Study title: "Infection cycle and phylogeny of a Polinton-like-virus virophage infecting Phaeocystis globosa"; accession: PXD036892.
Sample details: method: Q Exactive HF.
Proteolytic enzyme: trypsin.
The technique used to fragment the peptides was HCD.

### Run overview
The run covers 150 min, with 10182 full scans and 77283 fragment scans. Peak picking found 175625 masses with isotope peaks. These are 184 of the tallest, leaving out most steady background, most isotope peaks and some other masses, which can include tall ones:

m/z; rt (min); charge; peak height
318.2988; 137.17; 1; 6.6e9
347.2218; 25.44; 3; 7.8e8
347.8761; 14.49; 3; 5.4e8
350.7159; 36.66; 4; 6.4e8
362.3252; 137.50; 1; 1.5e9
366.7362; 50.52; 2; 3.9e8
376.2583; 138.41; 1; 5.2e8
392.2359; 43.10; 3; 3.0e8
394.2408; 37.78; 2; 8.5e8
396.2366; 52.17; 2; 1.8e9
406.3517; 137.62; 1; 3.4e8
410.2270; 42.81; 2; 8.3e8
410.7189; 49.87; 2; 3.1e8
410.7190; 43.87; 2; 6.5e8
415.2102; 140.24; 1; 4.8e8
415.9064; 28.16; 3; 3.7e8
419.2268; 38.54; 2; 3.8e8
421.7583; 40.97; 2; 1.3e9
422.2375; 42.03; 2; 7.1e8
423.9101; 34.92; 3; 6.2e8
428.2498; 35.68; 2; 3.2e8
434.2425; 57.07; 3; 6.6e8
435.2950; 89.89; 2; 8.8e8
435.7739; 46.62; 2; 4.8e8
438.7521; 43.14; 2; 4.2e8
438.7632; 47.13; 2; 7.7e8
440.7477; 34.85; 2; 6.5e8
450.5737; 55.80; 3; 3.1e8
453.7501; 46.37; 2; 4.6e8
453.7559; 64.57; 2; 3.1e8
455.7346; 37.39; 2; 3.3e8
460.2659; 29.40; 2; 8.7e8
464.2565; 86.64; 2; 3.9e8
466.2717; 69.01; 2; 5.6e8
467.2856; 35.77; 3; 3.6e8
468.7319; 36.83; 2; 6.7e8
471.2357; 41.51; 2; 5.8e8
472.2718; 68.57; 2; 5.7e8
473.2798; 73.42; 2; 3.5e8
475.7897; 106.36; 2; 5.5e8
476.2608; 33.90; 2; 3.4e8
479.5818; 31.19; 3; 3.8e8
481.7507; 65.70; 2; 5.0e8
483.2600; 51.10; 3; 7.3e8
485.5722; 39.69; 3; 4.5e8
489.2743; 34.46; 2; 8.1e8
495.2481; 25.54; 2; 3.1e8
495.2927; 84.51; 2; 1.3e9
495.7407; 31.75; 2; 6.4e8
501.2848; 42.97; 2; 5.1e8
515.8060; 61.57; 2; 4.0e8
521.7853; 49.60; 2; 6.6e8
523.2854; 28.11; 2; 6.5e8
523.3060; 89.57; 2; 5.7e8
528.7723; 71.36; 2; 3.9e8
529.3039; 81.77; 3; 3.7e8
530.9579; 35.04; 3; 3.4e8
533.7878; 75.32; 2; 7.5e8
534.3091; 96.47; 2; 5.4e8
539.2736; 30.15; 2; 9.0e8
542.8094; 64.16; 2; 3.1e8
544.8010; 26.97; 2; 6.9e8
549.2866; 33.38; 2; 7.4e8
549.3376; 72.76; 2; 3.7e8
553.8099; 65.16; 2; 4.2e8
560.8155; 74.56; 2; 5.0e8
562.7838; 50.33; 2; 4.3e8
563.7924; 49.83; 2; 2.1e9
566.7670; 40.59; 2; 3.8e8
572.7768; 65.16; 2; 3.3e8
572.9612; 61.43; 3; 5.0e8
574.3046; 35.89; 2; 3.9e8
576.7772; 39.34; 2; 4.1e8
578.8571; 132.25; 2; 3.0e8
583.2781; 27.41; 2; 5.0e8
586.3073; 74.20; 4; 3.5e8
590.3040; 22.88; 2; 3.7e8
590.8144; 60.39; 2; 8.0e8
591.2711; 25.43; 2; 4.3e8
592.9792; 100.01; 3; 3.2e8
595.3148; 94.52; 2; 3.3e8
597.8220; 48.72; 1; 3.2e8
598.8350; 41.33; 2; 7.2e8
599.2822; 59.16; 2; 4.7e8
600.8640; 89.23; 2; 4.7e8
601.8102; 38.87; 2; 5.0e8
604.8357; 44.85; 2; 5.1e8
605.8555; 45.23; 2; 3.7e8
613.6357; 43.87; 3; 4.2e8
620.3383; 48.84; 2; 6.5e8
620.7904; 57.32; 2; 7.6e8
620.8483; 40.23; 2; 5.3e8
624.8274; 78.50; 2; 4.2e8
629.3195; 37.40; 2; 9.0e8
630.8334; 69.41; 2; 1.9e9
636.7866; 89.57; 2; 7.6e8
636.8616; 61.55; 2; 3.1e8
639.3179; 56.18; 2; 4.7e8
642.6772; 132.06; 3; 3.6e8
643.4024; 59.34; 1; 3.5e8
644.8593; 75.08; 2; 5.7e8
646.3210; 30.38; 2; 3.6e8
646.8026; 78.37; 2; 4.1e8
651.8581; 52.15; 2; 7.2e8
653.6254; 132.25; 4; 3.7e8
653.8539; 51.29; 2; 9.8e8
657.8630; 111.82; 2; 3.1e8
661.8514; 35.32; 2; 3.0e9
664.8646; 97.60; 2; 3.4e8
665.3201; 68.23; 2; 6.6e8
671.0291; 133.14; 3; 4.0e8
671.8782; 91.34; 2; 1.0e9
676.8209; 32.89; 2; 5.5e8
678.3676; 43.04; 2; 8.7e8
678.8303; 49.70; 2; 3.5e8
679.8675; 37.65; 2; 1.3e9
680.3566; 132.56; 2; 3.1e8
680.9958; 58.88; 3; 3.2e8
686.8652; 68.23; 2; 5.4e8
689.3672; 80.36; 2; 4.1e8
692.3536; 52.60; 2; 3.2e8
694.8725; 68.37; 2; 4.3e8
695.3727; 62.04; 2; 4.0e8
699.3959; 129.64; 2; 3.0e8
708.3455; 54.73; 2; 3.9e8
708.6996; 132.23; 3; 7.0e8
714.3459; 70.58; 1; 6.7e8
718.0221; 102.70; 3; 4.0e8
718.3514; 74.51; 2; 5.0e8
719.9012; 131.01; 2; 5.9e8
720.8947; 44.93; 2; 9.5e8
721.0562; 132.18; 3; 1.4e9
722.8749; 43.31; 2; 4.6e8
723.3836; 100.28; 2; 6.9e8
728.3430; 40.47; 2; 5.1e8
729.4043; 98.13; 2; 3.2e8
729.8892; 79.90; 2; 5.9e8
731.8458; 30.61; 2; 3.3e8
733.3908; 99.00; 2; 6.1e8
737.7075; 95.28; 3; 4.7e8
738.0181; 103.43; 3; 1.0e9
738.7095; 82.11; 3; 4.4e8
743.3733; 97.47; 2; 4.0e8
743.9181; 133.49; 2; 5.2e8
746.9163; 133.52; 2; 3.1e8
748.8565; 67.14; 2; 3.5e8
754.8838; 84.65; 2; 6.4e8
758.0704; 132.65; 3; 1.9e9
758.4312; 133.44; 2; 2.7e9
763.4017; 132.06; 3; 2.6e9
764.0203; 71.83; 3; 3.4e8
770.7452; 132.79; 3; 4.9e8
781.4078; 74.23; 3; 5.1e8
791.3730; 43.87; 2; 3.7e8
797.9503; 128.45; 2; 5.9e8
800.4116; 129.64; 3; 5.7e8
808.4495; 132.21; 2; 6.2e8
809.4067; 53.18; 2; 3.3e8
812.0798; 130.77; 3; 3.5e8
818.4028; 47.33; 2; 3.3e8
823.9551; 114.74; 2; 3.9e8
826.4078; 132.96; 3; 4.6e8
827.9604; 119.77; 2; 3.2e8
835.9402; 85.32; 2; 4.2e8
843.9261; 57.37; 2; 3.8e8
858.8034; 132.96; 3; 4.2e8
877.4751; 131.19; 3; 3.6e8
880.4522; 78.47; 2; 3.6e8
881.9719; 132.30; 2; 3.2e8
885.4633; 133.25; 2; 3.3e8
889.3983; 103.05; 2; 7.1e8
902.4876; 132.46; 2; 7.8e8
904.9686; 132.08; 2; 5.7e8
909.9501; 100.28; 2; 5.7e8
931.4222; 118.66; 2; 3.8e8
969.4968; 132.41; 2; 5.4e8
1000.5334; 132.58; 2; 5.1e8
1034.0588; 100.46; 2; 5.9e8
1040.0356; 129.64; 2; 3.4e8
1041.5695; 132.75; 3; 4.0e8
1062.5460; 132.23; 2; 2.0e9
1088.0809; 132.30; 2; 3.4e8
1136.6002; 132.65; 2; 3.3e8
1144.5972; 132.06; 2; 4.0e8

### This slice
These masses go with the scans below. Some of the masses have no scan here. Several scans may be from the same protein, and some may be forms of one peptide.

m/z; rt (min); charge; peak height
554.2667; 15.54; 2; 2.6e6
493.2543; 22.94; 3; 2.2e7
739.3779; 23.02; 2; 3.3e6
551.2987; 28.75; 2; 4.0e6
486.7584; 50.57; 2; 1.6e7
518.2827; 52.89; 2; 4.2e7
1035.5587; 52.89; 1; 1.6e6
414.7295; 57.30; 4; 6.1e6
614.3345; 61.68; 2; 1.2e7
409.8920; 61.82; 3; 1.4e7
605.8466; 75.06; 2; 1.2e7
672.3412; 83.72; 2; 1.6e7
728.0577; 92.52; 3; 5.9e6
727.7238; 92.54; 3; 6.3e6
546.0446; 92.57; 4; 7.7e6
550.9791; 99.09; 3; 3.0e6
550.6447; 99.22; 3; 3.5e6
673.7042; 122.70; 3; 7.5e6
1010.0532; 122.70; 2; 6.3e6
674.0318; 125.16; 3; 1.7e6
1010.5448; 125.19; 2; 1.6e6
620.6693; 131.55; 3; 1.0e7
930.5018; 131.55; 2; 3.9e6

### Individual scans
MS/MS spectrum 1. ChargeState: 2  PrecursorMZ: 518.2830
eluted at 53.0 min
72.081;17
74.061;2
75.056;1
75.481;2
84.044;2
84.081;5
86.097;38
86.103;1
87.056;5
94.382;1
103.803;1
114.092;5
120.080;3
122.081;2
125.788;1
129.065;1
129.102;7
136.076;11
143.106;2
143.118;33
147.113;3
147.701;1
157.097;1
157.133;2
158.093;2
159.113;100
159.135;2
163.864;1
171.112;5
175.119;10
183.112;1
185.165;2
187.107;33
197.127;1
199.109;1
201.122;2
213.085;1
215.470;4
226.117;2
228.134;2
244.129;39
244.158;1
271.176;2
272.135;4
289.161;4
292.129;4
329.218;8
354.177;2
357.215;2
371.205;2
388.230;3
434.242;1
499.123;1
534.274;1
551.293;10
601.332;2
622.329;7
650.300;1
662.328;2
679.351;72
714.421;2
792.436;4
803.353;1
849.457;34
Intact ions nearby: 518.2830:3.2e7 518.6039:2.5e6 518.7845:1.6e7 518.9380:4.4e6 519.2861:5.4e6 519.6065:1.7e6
Interpreted peaks:
- 72.081: imm(V)
- 86.097: imm(L/I)
- 87.056: imm(N)
- 129.065: int GA
- 129.102: int VG-CO
- 136.076: imm(Y)
- 143.118: int GI-CO
- 157.097: int VG
- 158.093: y(1)-NH3
- 159.113: a(2)
- 171.112: int GI
- 175.119: y(1)
- 187.107: b(2)
- 226.117: b(3)-H2O
- 228.134: int GIG
- 244.129: b(3)
- 272.135: y(2)-NH3
- 289.161: y(2)
- 292.129: int GAY
- 329.218: a(4)
- 357.215: b(4)
- 371.205: y(3)-NH3
- 388.230: y(3)
- 551.293: y(4)
- 622.329: y(5)
- 662.328: y(6)-NH3
- 679.351: y(6)
- 792.436: y(7)
- 849.457: y(8)
Peptide: SVGIGAYVNR [99%]

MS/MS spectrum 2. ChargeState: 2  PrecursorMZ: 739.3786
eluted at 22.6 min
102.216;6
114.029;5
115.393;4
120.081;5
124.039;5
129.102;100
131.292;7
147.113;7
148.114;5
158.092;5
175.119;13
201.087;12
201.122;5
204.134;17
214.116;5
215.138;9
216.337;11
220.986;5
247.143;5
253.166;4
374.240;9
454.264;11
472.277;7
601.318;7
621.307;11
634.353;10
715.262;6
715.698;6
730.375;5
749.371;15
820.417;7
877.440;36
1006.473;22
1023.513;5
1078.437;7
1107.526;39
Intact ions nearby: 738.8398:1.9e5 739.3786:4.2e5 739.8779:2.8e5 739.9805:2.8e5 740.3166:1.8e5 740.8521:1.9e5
Interpreted peaks:
- 158.092: y(1)-NH3
- 175.119: y(1)
- 201.122: int IS
- 215.138: a(2)
- 454.264: b(4)-H2O
- 472.277: b(4)
- 601.318: b(5)
- 634.353: y(6)
- 730.375: p-H2O^2
- 749.371: y(7)
- 820.417: y(8)
- 877.440: y(9)
- 1006.473: y(10)
- 1107.526: y(11)
Peptide: ELKTEGADSTAISR [99%]

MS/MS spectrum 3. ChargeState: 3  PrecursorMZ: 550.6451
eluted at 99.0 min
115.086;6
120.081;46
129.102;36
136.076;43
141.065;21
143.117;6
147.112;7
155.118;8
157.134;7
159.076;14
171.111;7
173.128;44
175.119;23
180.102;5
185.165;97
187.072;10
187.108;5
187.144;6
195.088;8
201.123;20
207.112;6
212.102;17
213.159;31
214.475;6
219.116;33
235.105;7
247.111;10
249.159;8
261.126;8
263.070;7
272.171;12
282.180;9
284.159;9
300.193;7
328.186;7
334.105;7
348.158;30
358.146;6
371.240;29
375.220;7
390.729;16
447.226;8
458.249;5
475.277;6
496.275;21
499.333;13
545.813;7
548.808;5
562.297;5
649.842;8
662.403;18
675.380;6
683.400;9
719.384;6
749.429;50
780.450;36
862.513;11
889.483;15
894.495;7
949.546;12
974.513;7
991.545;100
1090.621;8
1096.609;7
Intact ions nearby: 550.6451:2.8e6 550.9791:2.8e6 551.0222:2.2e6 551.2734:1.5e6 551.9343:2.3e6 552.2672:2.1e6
Interpreted peaks:
- 175.119: y(1)
- 185.165: a(2)
- 213.159: b(2)
- 272.171: y(2)
- 282.180: b(3)-H2O
- 300.193: b(3)
- 348.158: int SLM(+15.99)
- 390.729: y(6)^2
- 447.226: int VSLM(+15.99)
- 458.249: y(3)
- 496.275: y(8)^2
- 545.813: y(9)^2
- 683.400: y(5)
- 719.384: y(12)^2
- 780.450: y(6)
- 894.495: y(7)
- 974.513: y(8)-NH3
- 991.545: y(8)
- 1090.621: y(9)
Peptide: LVSLM(+15.99)VPNPPKWPR [99%]

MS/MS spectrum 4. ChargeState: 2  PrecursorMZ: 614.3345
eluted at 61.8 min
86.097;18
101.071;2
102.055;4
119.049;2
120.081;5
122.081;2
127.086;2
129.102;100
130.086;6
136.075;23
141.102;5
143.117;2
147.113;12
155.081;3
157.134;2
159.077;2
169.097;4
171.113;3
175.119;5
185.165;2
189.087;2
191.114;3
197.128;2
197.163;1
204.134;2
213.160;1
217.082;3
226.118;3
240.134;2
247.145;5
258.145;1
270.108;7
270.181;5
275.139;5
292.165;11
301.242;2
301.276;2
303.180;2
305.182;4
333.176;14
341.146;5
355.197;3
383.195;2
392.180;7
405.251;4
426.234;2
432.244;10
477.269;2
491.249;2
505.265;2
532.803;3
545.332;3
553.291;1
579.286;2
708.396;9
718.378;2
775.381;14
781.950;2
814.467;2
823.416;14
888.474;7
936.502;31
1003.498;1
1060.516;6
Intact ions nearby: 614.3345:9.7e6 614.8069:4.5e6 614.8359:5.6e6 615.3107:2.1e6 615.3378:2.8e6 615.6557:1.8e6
Interpreted peaks:
- 86.097: imm(L/I)
- 102.055: imm(E)
- 129.102: y(1)-H2O
- 130.086: y(1)-NH3
- 136.075: imm(Y)
- 147.113: y(1)
- 258.145: y(2)-H2O
- 270.181: int IVG
- 275.139: b(2)-NH3
- 292.165: b(2)
- 333.176: y(3)
- 392.180: int LN(+0.98)Y
- 405.251: b(3)
- 432.244: y(4)
- 491.249: int N(+0.98)YIV
- 505.265: int LN(+0.98)YI
- 532.803: y(9)^2
- 545.332: y(5)
- 708.396: y(6)
- 823.416: y(7)
- 936.502: y(8)
Peptide: YKLN(+0.98)YIVGEK [99%]

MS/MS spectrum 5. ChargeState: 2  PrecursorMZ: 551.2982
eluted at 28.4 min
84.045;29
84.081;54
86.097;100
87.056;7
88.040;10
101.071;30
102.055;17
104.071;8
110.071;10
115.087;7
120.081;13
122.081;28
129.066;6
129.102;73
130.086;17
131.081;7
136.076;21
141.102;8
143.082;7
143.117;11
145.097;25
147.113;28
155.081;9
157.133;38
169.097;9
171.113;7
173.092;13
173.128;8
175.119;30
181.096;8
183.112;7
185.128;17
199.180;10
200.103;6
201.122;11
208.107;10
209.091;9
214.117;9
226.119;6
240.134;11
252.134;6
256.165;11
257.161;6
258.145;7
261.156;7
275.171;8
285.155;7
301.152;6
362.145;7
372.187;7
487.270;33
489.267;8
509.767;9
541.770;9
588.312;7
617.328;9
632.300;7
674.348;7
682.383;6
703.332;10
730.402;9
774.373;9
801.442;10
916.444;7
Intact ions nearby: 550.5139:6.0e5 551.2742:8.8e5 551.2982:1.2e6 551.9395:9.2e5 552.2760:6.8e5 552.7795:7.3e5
Interpreted peaks:
- 84.045: imm(Q-NH3)
- 84.081: imm(K-NH3)
- 86.097: imm(L/I)
- 87.056: imm(N)
- 88.040: imm(D)
- 101.071: imm(Q)
- 129.102: y(1)-H2O
- 130.086: y(1)-NH3
- 145.097: a(2)
- 147.113: y(1)
- 155.081: b(2)-H2O
- 173.092: b(2)
- 261.156: y(2)
- 301.152: b(3)
- 372.187: b(4)
- 489.267: y(4)
- 617.328: y(5)
- 730.402: y(6)
- 801.442: y(7)
Peptide: TAQAIQDLNK [99%]

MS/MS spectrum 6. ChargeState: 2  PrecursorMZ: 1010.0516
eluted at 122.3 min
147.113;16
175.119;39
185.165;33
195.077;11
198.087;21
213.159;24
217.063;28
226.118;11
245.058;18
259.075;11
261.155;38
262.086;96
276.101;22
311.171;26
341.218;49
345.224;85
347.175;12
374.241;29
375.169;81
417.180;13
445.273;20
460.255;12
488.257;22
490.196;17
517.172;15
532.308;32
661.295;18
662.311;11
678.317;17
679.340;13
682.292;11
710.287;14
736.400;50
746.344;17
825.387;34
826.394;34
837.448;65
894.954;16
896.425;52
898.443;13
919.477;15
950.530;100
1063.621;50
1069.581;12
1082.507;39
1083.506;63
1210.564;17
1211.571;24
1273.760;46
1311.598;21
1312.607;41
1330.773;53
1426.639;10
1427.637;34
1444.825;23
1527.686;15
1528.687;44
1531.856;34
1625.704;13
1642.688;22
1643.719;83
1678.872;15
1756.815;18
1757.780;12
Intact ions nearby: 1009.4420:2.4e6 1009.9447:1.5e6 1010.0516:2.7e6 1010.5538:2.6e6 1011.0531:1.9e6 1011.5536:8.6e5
Interpreted peaks:
- 147.113: y(1)
- 185.165: a(2)
- 213.159: b(2)
- 261.155: y(2)
- 341.218: b(3)
- 374.241: y(3)
- 445.273: y(4)
- 460.255: a(4)
- 488.257: b(4)
- 532.308: y(5)
- 736.400: y(7)
- 746.344: b(7)
- 825.387: b(8)-H2O
- 826.394: b(8)-H2O isotope
- 837.448: y(8)
- 950.530: y(9)
- 1063.621: y(10)
- 1069.581: b(10)
- 1273.760: y(12)
- 1330.773: y(13)
- 1444.825: y(14)
- 1531.856: y(15)
- 1678.872: y(16)
Peptide: VIQM(+15.99)SNGPIILTGFSALNK [99%]

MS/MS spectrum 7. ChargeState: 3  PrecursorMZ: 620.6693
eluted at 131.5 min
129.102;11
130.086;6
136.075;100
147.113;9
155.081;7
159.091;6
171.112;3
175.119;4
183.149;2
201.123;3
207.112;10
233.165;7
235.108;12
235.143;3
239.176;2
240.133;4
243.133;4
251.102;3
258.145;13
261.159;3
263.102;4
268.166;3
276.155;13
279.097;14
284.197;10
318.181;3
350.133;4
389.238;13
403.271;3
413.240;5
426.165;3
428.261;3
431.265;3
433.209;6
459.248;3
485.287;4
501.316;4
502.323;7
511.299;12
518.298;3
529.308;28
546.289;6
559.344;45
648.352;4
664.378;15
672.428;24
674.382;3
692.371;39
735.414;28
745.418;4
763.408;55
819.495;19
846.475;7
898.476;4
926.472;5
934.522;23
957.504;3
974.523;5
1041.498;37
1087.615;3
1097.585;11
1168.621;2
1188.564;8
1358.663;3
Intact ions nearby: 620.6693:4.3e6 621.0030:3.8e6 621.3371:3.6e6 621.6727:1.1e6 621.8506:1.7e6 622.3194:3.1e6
Interpreted peaks:
- 129.102: y(1)-H2O
- 130.086: y(1)-NH3
- 136.075: imm(Y)
- 147.113: y(1)
- 171.112: int IG
- 207.112: int YA-CO
- 233.165: int FI-CO
- 235.108: int YA
- 243.133: int IE
- 251.102: int YD-CO
- 258.145: y(2)-H2O
- 261.159: int FI
- 263.102: int DF
- 276.155: y(2)
- 279.097: int YD
- 284.197: int IGL
- 318.181: int FIG
- 350.133: int AYD
- 389.238: y(3)
- 413.240: int GLIE
- 426.165: int YDF
- 428.261: b(4)
- 431.265: int FIGL
- 433.209: int DFIG
- 459.248: y(8)-NH3^2
- 501.316: a(5)
- 502.323: y(4)
- 511.299: b(5)-H2O
- 529.308: b(5)
- 559.344: y(5)
- 664.378: a(6)
- 672.428: y(6)
- 692.371: b(6)
- 735.414: a(7)
- 763.408: b(7)
- 819.495: y(7)
- 898.476: a(8)
- 926.472: b(8)
- 934.522: y(8)
- 1041.498: b(9)
- 1097.585: y(9)
- 1168.621: y(10)
- 1188.564: b(10)
- 1358.663: b(12)
Peptide: RIGTTYAYDFIGLIEK [99%]

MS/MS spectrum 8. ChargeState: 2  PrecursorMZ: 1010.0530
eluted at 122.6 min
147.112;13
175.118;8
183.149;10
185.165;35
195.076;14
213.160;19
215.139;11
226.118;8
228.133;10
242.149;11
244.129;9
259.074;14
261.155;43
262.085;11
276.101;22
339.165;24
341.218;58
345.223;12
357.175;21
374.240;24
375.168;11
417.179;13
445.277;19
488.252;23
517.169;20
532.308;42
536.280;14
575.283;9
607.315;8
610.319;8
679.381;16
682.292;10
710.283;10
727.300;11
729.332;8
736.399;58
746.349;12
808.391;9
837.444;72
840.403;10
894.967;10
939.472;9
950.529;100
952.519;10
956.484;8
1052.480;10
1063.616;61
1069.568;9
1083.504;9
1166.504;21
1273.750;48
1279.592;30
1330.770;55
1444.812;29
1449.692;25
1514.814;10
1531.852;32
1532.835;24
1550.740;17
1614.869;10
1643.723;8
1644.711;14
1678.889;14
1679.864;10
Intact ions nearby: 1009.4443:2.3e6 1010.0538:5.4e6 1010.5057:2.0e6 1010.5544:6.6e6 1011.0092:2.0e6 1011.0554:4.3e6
Same precursor as scan 6 and at about the same time. The peaks in common include that scan's y(8), y(9), y(10), y(12), y(13), y(14), y(15) and y(16).
Interpreted peaks:
- 147.112: y(1)
- 185.165: a(2)
- 213.160: b(2)
- 215.139: int LT
- 228.133: int LN
- 242.149: int IQ
- 244.129: y(2)-NH3
- 261.155: y(2)
- 276.101: int QM(+15.99)
- 341.218: b(3)
- 374.240: y(3)
- 445.277: y(4)
- 488.252: b(4)
- 532.308: y(5)
- 575.283: b(5)
- 679.381: y(6)
- 736.399: y(7)
- 746.349: b(7)
- 837.444: y(8)
- 894.967: y(17)-H2O^2
- 950.529: y(9)
- 956.484: b(9)
- 1063.616: y(10)
- 1069.568: b(10)
- 1273.750: y(12)
- 1330.770: y(13)
- 1444.812: y(14)
- 1514.814: y(15)-NH3
- 1531.852: y(15)
- 1678.889: y(16)
Peptide: VIQM(+15.99)SNGPIILTGFSALNK [99%]

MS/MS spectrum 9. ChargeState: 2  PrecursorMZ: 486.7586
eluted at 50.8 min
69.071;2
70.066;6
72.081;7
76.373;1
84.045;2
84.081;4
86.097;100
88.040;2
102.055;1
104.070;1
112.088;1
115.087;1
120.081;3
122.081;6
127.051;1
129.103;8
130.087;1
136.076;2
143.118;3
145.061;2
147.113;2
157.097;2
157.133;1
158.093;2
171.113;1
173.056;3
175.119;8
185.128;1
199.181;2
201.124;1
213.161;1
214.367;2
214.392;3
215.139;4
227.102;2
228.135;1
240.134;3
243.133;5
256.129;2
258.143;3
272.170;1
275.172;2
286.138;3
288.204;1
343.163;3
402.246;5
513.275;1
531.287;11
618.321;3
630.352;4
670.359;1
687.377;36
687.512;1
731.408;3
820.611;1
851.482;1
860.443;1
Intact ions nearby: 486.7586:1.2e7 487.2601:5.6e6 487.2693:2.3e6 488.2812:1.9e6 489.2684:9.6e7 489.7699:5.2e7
Interpreted peaks:
- 72.081: imm(V)
- 84.045: imm(E-H2O)
- 86.097: imm(L/I)
- 88.040: a(1)
- 102.055: imm(E)
- 112.088: imm(R-NH3)
- 129.103: int GV-CO
- 143.118: int GI-CO
- 145.061: a(2)
- 157.097: int GV
- 158.093: y(1)-NH3
- 171.113: int GI
- 173.056: b(2)
- 175.119: y(1)
- 228.135: int NL
- 258.143: a(3)
- 286.138: b(3)
- 288.204: y(2)
- 343.163: b(4)
- 402.246: y(3)
- 513.275: y(4)-H2O
- 531.287: y(4)
- 630.352: y(5)
- 670.359: y(6)-NH3
- 687.377: y(6)
Peptide: DGIGVENLR [99%]

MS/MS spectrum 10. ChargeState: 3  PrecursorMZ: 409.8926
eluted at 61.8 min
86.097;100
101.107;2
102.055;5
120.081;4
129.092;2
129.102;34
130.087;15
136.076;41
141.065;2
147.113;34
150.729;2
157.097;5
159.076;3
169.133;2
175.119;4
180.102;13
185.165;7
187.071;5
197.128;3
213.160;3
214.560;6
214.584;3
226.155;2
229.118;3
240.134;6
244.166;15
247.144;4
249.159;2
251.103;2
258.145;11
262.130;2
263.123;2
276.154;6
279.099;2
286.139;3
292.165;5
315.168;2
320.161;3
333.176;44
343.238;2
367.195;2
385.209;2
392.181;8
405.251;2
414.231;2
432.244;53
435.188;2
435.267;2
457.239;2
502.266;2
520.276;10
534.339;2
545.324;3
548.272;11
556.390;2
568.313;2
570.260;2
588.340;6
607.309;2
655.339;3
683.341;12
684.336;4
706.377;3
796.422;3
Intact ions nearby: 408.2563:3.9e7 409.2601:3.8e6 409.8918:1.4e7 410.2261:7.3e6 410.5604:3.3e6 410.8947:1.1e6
The same neutral mass as scan 4, in a different charge state and at about the same time. Recurring here: that scan's b(2), b(3), y(1), y(3), y(4) and y(5).
Interpreted peaks:
- 86.097: imm(L/I)
- 101.107: imm(K)
- 102.055: imm(E)
- 129.102: y(1)-H2O
- 130.087: y(1)-NH3
- 136.076: imm(Y)
- 147.113: y(1)
- 157.097: int VG
- 159.076: int GE-CO
- 185.165: int IV-CO
- 187.071: int GE
- 213.160: int IV
- 229.118: int LN(+0.98)
- 251.103: int N(+0.98)Y-CO
- 258.145: y(2)-H2O
- 276.154: y(2)
- 279.099: int N(+0.98)Y
- 286.139: int VGE
- 292.165: b(2)
- 315.168: y(3)-H2O
- 333.176: y(3)
- 392.181: int LN(+0.98)Y
- 405.251: b(3)
- 414.231: y(4)-H2O
- 432.244: y(4)
- 502.266: b(4)-H2O
- 520.276: b(4)
- 545.324: y(5)
- 655.339: a(5)
- 683.341: b(5)
- 796.422: b(6)
Peptide: YKLN(+0.98)YIVGEK [99%]

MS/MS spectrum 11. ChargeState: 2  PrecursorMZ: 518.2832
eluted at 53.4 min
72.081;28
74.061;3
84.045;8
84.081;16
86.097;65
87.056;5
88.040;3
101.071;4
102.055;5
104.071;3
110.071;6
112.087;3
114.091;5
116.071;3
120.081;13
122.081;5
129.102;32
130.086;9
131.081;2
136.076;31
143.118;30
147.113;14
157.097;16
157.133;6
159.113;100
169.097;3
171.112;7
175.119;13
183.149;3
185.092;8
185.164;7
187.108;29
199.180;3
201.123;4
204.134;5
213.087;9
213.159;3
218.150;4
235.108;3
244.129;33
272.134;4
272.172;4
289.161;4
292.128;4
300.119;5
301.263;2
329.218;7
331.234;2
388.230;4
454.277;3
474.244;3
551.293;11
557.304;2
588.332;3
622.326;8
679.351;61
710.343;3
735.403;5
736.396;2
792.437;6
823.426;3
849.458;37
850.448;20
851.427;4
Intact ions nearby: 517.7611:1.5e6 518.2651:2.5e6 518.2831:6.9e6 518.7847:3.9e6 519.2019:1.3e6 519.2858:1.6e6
Same precursor as scan 1 and at about the same time. Recurring here: that scan's y(1), y(2), y(3), y(4), y(5), y(6), y(7) and y(8).
Interpreted peaks:
- 72.081: imm(V)
- 86.097: imm(L/I)
- 87.056: imm(N)
- 112.087: imm(R-NH3)
- 129.102: int VG-CO
- 136.076: imm(Y)
- 143.118: int GI-CO
- 157.097: int VG
- 159.113: a(2)
- 169.097: b(2)-H2O
- 171.112: int GI
- 175.119: y(1)
- 187.108: b(2)
- 235.108: int AY
- 244.129: b(3)
- 272.134: y(2)-NH3
- 289.161: y(2)
- 292.128: int GAY
- 388.230: y(3)
- 551.293: y(4)
- 622.326: y(5)
- 679.351: y(6)
- 792.437: y(7)
- 849.458: y(8)
Peptide: SVGIGAYVNR [99%]

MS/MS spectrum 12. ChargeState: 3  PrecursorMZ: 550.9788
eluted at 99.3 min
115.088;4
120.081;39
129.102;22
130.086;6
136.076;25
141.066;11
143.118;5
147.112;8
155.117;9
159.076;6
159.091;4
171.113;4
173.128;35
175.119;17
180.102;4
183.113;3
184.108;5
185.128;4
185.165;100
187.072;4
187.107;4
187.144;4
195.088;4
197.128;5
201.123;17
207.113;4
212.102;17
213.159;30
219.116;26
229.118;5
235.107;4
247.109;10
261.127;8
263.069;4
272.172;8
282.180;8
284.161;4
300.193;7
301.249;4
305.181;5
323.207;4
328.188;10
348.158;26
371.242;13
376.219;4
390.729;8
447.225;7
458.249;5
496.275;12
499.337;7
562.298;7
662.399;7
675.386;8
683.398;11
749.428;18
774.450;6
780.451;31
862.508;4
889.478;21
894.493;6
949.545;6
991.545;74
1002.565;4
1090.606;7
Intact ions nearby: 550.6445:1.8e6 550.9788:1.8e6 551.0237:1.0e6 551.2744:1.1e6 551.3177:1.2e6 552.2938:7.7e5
Interpreted peaks:
- 159.091: imm(W)
- 173.128: int SL-CO
- 175.119: y(1)
- 183.113: int SL-H2O
- 184.108: int PN-CO
- 185.165: a(2)
- 187.107: int VS
- 197.128: int VP
- 201.123: int SL
- 212.102: int PN
- 213.159: b(2)
- 219.116: int M(+15.99)V-CO
- 247.109: int M(+15.99)V
- 261.127: int LM(+15.99)
- 272.172: y(2)
- 282.180: b(3)-H2O
- 300.193: b(3)
- 323.207: int PPK
- 348.158: int SLM(+15.99)
- 390.729: y(6)^2
- 447.225: int VSLM(+15.99)
- 458.249: y(3)
- 496.275: y(8)^2
- 683.398: y(5)
- 780.451: y(6)
- 894.493: y(7)
- 991.545: y(8)
- 1090.606: y(9)
Peptide: LVSLM(+15.99)VPNPPKWPR as its M+1 isotope [99%]

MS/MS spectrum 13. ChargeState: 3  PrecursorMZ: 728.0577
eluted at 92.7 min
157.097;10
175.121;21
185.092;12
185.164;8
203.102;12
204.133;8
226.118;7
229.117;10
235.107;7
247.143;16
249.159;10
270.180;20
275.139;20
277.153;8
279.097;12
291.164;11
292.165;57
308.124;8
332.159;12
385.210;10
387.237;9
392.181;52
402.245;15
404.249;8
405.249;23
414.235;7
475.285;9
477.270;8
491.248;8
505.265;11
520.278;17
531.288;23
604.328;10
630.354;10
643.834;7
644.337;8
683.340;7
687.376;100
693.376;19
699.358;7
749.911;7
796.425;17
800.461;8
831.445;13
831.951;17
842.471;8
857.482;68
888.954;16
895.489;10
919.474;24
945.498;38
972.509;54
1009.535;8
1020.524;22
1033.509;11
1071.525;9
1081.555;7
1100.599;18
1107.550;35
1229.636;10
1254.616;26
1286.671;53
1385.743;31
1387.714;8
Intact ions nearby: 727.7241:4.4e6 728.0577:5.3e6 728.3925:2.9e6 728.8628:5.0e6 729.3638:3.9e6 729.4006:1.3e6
Interpreted peaks:
- 157.097: int VG
- 175.121: y(1)
- 229.117: int LN(+0.98)
- 249.159: int YI-CO
- 270.180: int IVG
- 275.139: b(2)-NH3
- 277.153: int YI
- 279.097: int N(+0.98)Y
- 292.165: b(2)
- 387.237: b(3)-H2O
- 392.181: int LN(+0.98)Y
- 402.245: y(3)
- 405.249: b(3)
- 414.235: int VGEK
- 491.248: int N(+0.98)YIV
- 505.265: int LN(+0.98)YI
- 520.278: b(4)
- 531.288: y(4)
- 630.354: y(5)
- 643.834: y(12)^2
- 644.337: y(12)^2 isotope
- 683.340: b(5)
- 687.376: y(6)
- 693.376: y(13)^2
- 749.911: y(14)^2
- 796.425: b(6)
- 800.461: y(7)
- 831.445: y(15)^2
- 831.951: y(15)^2 isotope
- 857.482: y(8)
- 888.954: y(16)^2
- 895.489: b(7)
- 945.498: y(17)^2
- 972.509: y(9)
- 1009.535: y(18)^2
- 1081.555: b(9)
- 1100.599: y(10)
- 1229.636: y(11)
- 1286.671: y(12)
- 1385.743: y(13)
Peptide: YKLN(+0.98)YIVGEKDGIGVENLR as its M+1 isotope [90%]

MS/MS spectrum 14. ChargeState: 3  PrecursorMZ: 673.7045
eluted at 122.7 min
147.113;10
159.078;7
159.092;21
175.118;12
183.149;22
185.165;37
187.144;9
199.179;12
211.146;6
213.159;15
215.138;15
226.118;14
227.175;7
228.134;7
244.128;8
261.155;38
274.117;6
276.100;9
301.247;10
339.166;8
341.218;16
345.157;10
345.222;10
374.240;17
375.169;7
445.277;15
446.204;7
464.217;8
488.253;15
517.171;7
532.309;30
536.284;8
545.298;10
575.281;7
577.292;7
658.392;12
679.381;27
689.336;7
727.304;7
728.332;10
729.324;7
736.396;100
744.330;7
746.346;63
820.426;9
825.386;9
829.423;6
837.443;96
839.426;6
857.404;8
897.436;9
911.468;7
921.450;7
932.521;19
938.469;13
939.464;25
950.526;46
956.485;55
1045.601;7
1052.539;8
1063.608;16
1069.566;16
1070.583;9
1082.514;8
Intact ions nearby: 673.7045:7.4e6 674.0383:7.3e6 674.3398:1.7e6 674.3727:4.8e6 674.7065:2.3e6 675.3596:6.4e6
The same neutral mass as scan 8, in a different charge state and at about the same time. The peaks in common include scan 8's y(3), y(4), y(5), y(6), y(7), y(8), y(9) and y(10).
Interpreted peaks:
- 147.113: y(1)
- 159.078: int TG
- 185.165: a(2)
- 187.144: int LT-CO
- 199.179: int II-CO
- 213.159: b(2)
- 215.138: int LT
- 227.175: int II
- 228.134: int LN
- 244.128: y(2)-NH3
- 261.155: y(2)
- 276.100: int QM(+15.99)
- 341.218: b(3)
- 374.240: y(3)
- 445.277: y(4)
- 488.253: b(4)
- 532.309: y(5)
- 575.281: b(5)
- 679.381: y(6)
- 689.336: b(6)
- 728.332: b(7)-H2O
- 729.324: b(7)-NH3
- 736.396: y(7)
- 746.346: b(7)
- 820.426: y(8)-NH3
- 825.386: b(8)-H2O
- 837.443: y(8)
- 932.521: y(9)-H2O
- 938.469: b(9)-H2O
- 939.464: b(9)-NH3
- 950.526: y(9)
- 956.485: b(9)
- 1045.601: y(10)-H2O
- 1052.539: b(10)-NH3
- 1063.608: y(10)
- 1069.566: b(10)
Peptide: VIQM(+15.99)SNGPIILTGFSALNK [99%]

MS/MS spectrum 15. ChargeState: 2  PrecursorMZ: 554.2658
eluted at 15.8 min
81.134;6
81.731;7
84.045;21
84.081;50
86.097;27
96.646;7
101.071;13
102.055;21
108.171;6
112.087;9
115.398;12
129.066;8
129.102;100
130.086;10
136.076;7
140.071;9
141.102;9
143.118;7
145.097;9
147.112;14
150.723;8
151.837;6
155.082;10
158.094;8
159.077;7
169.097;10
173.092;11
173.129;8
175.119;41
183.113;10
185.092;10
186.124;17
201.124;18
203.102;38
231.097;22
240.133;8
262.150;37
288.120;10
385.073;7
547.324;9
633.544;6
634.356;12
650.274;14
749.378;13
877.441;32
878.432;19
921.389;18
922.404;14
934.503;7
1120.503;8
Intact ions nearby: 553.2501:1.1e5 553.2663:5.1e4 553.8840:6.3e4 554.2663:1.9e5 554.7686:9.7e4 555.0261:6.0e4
Against scan 2, the neutral mass is about 370.23 Da lighter. Shared peaks include that scan's y(1), y(6), y(7) and y(9). Moved by the same mass: scan 2's b(5) to 231.097 (b(2) here).
Interpreted peaks:
- 84.045: imm(E-H2O)
- 86.097: imm(L/I)
- 102.055: imm(E)
- 112.087: imm(R-NH3)
- 158.094: y(1)-NH3
- 175.119: y(1)
- 203.102: a(2)
- 231.097: b(2)
- 262.150: y(2)
- 288.120: b(3)
- 547.324: y(5)
- 634.356: y(6)
- 749.378: y(7)
- 877.441: y(9)
Peptide: TEGADSTAISR [99%]

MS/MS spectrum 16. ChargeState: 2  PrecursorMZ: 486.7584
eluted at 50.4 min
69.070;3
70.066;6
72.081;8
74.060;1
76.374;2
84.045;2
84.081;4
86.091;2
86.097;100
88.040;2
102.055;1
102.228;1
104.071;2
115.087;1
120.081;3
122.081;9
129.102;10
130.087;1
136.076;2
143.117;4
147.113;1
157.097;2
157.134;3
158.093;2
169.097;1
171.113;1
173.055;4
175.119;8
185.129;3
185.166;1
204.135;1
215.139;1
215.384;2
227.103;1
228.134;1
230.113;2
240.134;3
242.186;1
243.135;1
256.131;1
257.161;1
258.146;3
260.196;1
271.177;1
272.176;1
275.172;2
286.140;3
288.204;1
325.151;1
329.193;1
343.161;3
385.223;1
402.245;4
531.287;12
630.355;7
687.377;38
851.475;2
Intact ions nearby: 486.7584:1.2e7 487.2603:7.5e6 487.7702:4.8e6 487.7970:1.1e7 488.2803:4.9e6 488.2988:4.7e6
The same precursor as scan 9 and at about the same time. The peaks in common include scan 9's b(3), b(4), y(1), y(2), y(3), y(4), y(5) and y(6).
Interpreted peaks:
- 72.081: imm(V)
- 84.045: imm(E-H2O)
- 86.097: imm(L/I)
- 88.040: a(1)
- 102.055: imm(E)
- 129.102: int GV-CO
- 143.117: int GI-CO
- 157.097: int GV
- 158.093: y(1)-NH3
- 171.113: int GI
- 173.055: b(2)
- 175.119: y(1)
- 228.134: int NL
- 258.146: a(3)
- 271.177: y(2)-NH3
- 286.140: b(3)
- 288.204: y(2)
- 325.151: b(4)-H2O
- 343.161: b(4)
- 385.223: y(3)-NH3
- 402.245: y(3)
- 531.287: y(4)
- 630.355: y(5)
- 687.377: y(6)
Peptide: DGIGVENLR [99%]

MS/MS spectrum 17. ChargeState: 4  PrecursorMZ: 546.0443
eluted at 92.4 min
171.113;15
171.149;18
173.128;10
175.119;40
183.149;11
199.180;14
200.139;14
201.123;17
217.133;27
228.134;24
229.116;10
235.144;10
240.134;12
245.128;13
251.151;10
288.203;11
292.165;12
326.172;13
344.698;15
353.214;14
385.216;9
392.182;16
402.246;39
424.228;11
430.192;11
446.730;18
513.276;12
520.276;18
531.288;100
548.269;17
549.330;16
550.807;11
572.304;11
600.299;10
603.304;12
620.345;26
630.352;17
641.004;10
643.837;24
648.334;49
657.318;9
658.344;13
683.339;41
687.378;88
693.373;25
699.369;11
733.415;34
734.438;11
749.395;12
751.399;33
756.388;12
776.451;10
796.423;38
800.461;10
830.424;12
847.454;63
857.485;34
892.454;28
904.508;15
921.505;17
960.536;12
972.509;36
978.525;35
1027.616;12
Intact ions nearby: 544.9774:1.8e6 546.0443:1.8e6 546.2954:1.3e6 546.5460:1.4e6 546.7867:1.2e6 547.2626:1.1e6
Relative to scan 10, this peptide measures about 953.49 Da heavier. The peaks in common include that scan's b(2), b(4), b(5) and b(6).
Interpreted peaks:
- 171.113: int GI
- 175.119: y(1)
- 200.139: int NL-CO
- 201.123: int LN(+0.98)-CO
- 228.134: int NL
- 229.116: int LN(+0.98)
- 288.203: y(2)
- 292.165: b(2)
- 385.216: y(3)-NH3
- 392.182: int LN(+0.98)Y
- 402.246: y(3)
- 430.192: int GEKD
- 513.276: y(4)-H2O
- 520.276: b(4)
- 531.288: y(4)
- 550.807: y(10)^2
- 630.352: y(5)
- 643.837: y(12)^2
- 683.339: b(5)
- 687.378: y(6)
- 693.373: y(13)^2
- 796.423: b(6)
- 800.461: y(7)
- 857.485: y(8)
- 972.509: y(9)
Peptide: YKLN(+0.98)YIVGEKDGIGVENLR [98%]

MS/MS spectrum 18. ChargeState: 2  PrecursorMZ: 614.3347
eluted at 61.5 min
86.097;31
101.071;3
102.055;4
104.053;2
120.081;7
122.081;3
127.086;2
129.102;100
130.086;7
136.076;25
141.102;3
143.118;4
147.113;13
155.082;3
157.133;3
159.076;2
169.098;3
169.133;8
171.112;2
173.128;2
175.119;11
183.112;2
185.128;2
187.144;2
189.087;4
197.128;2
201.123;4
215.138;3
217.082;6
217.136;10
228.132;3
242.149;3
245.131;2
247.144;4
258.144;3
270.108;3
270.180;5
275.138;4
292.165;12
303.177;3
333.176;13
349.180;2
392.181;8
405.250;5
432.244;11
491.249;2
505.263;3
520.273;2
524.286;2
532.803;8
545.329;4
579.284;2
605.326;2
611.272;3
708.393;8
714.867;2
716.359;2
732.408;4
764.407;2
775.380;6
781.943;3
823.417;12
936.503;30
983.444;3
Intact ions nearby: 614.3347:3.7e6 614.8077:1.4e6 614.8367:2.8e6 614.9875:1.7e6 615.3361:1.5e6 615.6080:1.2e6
The same precursor as scan 4 and at about the same time. Shared peaks include scan 4's y(1), y(3), y(4), y(5), y(6), y(7), y(8) and y(9)^2.
Interpreted peaks:
- 86.097: imm(L/I)
- 102.055: imm(E)
- 129.102: y(1)-H2O
- 130.086: y(1)-NH3
- 136.076: imm(Y)
- 147.113: y(1)
- 258.144: y(2)-H2O
- 270.180: int IVG
- 275.138: b(2)-NH3
- 292.165: b(2)
- 333.176: y(3)
- 392.181: int LN(+0.98)Y
- 405.250: b(3)
- 432.244: y(4)
- 491.249: int N(+0.98)YIV
- 505.263: int LN(+0.98)YI
- 520.273: b(4)
- 524.286: y(9)-NH3^2
- 532.803: y(9)^2
- 545.329: y(5)
- 605.326: p-H2O^2
- 708.393: y(6)
- 823.417: y(7)
- 936.503: y(8)
Peptide: YKLN(+0.98)YIVGEK [99%]

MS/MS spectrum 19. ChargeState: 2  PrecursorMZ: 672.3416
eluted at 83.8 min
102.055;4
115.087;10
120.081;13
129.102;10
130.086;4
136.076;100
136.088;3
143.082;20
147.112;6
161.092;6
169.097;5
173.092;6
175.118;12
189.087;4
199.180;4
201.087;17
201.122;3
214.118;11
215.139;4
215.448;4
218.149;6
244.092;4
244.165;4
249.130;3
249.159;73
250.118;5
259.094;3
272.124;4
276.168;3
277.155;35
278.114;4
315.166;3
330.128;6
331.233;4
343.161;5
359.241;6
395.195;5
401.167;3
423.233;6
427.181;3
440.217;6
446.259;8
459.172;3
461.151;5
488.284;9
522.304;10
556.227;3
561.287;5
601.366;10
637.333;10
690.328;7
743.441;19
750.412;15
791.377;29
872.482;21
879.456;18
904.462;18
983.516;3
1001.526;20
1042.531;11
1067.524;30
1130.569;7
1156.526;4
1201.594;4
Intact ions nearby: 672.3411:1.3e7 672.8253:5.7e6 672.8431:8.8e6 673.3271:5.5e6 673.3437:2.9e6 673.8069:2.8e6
Interpreted peaks:
- 102.055: imm(E)
- 129.102: y(1)-H2O
- 130.086: y(1)-NH3
- 136.076: imm(Y)
- 147.112: y(1)
- 201.122: y(2)-NH3
- 218.149: y(2)
- 249.159: a(2)
- 259.094: int EE
- 277.155: b(2)
- 331.233: y(3)
- 440.217: b(3)
- 446.259: y(4)
- 461.151: int SEED
- 791.377: y(7)
- 904.462: y(8)
- 1067.524: y(9)
Peptide: YLYLSEEDLAK [95%]

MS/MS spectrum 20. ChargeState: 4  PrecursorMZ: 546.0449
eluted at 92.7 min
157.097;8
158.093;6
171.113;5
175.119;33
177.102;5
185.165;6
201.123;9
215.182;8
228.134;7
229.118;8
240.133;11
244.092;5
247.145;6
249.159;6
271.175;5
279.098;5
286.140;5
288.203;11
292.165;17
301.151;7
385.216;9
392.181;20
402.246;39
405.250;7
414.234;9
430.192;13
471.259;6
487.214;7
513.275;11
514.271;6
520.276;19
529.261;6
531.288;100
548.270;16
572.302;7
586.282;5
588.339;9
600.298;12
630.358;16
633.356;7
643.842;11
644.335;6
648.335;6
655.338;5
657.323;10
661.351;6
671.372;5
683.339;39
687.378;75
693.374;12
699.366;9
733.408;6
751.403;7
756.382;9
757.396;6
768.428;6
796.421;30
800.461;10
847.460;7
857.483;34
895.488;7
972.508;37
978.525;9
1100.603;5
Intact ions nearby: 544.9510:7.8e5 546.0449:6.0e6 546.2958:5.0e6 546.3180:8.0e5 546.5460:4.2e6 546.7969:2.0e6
Same precursor as scan 17 and at about the same time. Shared peaks include that scan's y(4), y(5), y(6), y(7), y(8), y(9), y(12)^2 and y(13)^2.
Interpreted peaks:
- 157.097: int VG
- 158.093: y(1)-NH3
- 171.113: int GI
- 175.119: y(1)
- 201.123: int LN(+0.98)-CO
- 228.134: int NL
- 229.118: int LN(+0.98)
- 244.092: int EN
- 271.175: y(2)-NH3
- 279.098: int N(+0.98)Y
- 286.140: int VGE
- 288.203: y(2)
- 292.165: b(2)
- 301.151: int KDG
- 385.216: y(3)-NH3
- 392.181: int LN(+0.98)Y
- 402.246: y(3)
- 405.250: b(3)
- 414.234: int VGEK
- 430.192: int GEKD
- 513.275: y(4)-H2O
- 520.276: b(4)
- 531.288: y(4)
- 630.358: y(5)
- 643.842: y(12)^2
- 683.339: b(5)
- 687.378: y(6)
- 693.374: y(13)^2
- 768.428: a(6)
- 796.421: b(6)
- 800.461: y(7)
- 857.483: y(8)
- 895.488: b(7)
- 972.508: y(9)
- 1100.603: y(10)
Peptide: YKLN(+0.98)YIVGEKDGIGVENLR [99%]

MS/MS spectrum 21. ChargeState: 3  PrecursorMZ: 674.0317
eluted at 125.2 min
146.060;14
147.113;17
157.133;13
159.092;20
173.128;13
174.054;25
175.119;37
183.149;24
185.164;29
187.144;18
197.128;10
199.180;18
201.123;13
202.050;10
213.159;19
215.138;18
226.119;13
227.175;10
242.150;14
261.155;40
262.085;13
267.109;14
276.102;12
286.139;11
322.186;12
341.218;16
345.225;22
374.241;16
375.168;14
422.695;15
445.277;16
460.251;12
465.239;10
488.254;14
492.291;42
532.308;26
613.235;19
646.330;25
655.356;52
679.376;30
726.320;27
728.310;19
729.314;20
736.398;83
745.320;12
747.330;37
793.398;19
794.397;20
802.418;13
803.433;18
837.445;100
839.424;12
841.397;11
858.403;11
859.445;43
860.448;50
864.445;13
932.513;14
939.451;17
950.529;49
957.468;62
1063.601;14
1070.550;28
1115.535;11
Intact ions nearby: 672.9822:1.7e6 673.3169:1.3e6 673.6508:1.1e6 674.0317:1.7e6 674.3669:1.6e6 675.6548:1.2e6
Compared with scan 14, this peptide measures about 0.98 Da heavier. The peaks in common include scan 14's y(2), y(3), y(4), y(5), y(6), y(7), y(8) and y(9). Shifted by that mass: that scan's b(7) to 747.330, b(9) to 957.468, b(10) to 1070.550.
Interpreted peaks:
- 147.113: y(1)
- 185.164: a(2)
- 187.144: int LT-CO
- 197.128: int LT-H2O
- 199.180: int II-CO
- 213.159: b(2)
- 215.138: int LT
- 227.175: int II
- 242.150: int IQ
- 261.155: y(2)
- 276.102: int QM(+15.99)
- 341.218: b(3)
- 374.241: y(3)
- 445.277: y(4)
- 488.254: b(4)
- 532.308: y(5)
- 679.376: y(6)
- 729.314: b(7)-H2O
- 736.398: y(7)
- 747.330: b(7)
- 837.445: y(8)
- 932.513: y(9)-H2O
- 939.451: b(9)-H2O
- 950.529: y(9)
- 957.468: b(9)
- 1070.550: b(10)
Peptide: VIQM(+15.99)SN(+0.98)GPIILTGFSALNK [95%]

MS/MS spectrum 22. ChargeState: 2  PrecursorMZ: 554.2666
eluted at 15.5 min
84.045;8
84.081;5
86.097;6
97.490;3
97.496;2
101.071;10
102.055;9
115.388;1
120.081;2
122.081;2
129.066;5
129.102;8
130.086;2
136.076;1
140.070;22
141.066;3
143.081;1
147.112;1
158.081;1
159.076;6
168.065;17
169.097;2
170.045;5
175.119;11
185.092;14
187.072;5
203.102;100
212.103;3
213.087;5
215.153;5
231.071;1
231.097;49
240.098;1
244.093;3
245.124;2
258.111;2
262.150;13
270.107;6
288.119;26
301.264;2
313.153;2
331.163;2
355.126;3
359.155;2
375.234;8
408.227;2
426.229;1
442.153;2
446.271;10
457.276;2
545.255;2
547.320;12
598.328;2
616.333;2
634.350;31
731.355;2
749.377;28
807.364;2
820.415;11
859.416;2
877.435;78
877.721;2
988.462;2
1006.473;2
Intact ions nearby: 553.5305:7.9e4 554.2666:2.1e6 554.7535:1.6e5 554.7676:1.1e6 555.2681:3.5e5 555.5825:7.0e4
Same precursor as scan 15 and at about the same time. Recurring here: that scan's b(2), b(3), y(1), y(2), y(5), y(6), y(7) and y(9).
Interpreted peaks:
- 84.045: imm(E-H2O)
- 86.097: imm(L/I)
- 101.071: int GA-CO
- 102.055: imm(E)
- 129.066: int GA
- 159.076: int EG-CO
- 175.119: y(1)
- 187.072: int EG
- 203.102: a(2)
- 213.087: b(2)-H2O
- 231.097: b(2)
- 244.093: int GAD
- 245.124: y(2)-NH3
- 262.150: y(2)
- 270.107: b(3)-H2O
- 288.119: b(3)
- 331.163: a(4)
- 359.155: b(4)
- 375.234: y(3)
- 446.271: y(4)
- 547.320: y(5)
- 634.350: y(6)
- 749.377: y(7)
- 820.415: y(8)
- 877.435: y(9)
- 988.462: y(10)-H2O
- 1006.473: y(10)
Peptide: TEGADSTAISR [99%]

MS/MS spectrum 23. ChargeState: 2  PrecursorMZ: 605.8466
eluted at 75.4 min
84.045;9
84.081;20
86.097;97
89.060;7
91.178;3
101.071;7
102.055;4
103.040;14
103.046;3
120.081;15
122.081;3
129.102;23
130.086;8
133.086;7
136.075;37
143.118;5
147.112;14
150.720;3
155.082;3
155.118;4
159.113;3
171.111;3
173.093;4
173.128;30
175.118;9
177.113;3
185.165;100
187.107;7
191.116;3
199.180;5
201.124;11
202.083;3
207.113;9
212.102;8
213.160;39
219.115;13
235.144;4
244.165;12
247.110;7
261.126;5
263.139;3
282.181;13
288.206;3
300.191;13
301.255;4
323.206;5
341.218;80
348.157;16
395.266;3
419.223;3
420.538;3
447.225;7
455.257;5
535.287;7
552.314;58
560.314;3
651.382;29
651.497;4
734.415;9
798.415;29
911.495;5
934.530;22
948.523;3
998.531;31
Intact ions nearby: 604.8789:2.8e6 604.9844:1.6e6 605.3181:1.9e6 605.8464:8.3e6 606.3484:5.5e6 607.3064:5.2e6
Against scan 3, this peptide measures about 439.23 Da lighter. The peaks in common include scan 3's b(2) and b(3). Shifted by that mass: scan 3's y(5) to 244.165 (y(2) here), y(6) to 341.218 (y(3) here), y(7) to 455.257 (y(4) here), y(8) to 552.314 (y(5) here), y(9) to 651.382 (y(6) here).
Interpreted peaks:
- 84.081: imm(K-NH3)
- 86.097: imm(L/I)
- 129.102: y(1)-H2O
- 130.086: y(1)-NH3
- 147.112: y(1)
- 159.113: int VS-CO
- 173.128: int SL-CO
- 185.165: a(2)
- 187.107: int VS
- 201.124: int SL
- 212.102: int PN
- 213.160: b(2)
- 219.115: int M(+15.99)V-CO
- 244.165: y(2)
- 247.110: int M(+15.99)V
- 261.126: int LM(+15.99)
- 282.181: b(3)-H2O
- 300.191: b(3)
- 323.206: y(3)-H2O
- 341.218: y(3)
- 348.157: int SLM(+15.99)
- 395.266: b(4)-H2O
- 447.225: int VSLM(+15.99)
- 455.257: y(4)
- 535.287: y(5)-NH3
- 552.314: y(5)
- 560.314: b(5)
- 651.382: y(6)
- 734.415: y(7)-CH4SO
- 798.415: y(7)
- 911.495: y(8)
- 934.530: y(9)-CH4SO
- 998.531: y(9)
Peptide: LVSLM(+15.99)VPNPPK [99%]

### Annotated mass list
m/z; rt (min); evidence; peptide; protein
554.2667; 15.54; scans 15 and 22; TEGADSTAISR; Acetyl-CoA carboxylase (A0A7S0EX54)
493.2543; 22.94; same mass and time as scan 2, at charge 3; ELKTEGADSTAISR; Acetyl-CoA carboxylase (A0A7S0EX54)
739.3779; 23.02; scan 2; ELKTEGADSTAISR; Acetyl-CoA carboxylase (A0A7S0EX54)
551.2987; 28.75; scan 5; TAQAIQDLNK; Acetyl-CoA carboxylase (A0A7S0EX54)
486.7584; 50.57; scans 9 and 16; DGIGVENLR; Acetyl-CoA carboxylase (A0A7S0EX54)
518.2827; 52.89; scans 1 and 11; SVGIGAYVNR; Acetyl-CoA carboxylase (A0A7S0EX54)
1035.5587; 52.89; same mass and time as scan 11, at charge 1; SVGIGAYVNR; Acetyl-CoA carboxylase (A0A7S0EX54)
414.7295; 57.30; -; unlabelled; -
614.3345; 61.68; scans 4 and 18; YKLN(+0.98)YIVGEK; Acetyl-CoA carboxylase (A0A7S0EX54)
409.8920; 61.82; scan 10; YKLN(+0.98)YIVGEK; Acetyl-CoA carboxylase (A0A7S0EX54)
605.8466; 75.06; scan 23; LVSLM(+15.99)VPNPPK; Acetyl-CoA carboxylase (A0A7S0EX54)
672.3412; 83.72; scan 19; YLYLSEEDLAK; Acetyl-CoA carboxylase (A0A7S0EX54)
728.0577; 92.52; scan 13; YKLN(+0.98)YIVGEKDGIGVENLR as its M+1 isotope; Acetyl-CoA carboxylase (A0A7S0EX54)
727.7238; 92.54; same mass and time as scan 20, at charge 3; YKLN(+0.98)YIVGEKDGIGVENLR; Acetyl-CoA carboxylase (A0A7S0EX54)
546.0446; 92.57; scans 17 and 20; YKLN(+0.98)YIVGEKDGIGVENLR; Acetyl-CoA carboxylase (A0A7S0EX54)
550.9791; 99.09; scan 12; LVSLM(+15.99)VPNPPKWPR as its M+1 isotope; Acetyl-CoA carboxylase (A0A7S0EX54)
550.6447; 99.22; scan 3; LVSLM(+15.99)VPNPPKWPR; Acetyl-CoA carboxylase (A0A7S0EX54)
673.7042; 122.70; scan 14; VIQM(+15.99)SNGPIILTGFSALNK; Acetyl-CoA carboxylase (A0A7S0EX54)
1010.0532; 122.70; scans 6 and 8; VIQM(+15.99)SNGPIILTGFSALNK; Acetyl-CoA carboxylase (A0A7S0EX54)
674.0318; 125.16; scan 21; VIQM(+15.99)SN(+0.98)GPIILTGFSALNK; Acetyl-CoA carboxylase (A0A7S0EX54)
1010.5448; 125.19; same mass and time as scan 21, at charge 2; VIQM(+15.99)SN(+0.98)GPIILTGFSALNK; Acetyl-CoA carboxylase (A0A7S0EX54)
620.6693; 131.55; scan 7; RIGTTYAYDFIGLIEK; Acetyl-CoA carboxylase (A0A7S0EX54)
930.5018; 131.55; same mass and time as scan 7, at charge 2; RIGTTYAYDFIGLIEK; Acetyl-CoA carboxylase (A0A7S0EX54)

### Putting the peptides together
- Scans 1, 2, 3, 4, 5, 6, 7, 8, 9, 10, 11, 12, 13, 14, 15, 16, 17, 18, 19, 20, 21, 22 and 23: 12 peptides of Acetyl-CoA carboxylase (PANT1444_LOCUS14217, A0A7S0EX54, Phaeocystis antarctica). These scans cover residues 1101-1114, 1255-1268, 1498-1513, 1653-1663, 1682-1700, 1726-1735, 1740-1758 and 1928-1937 of its 2168 residues.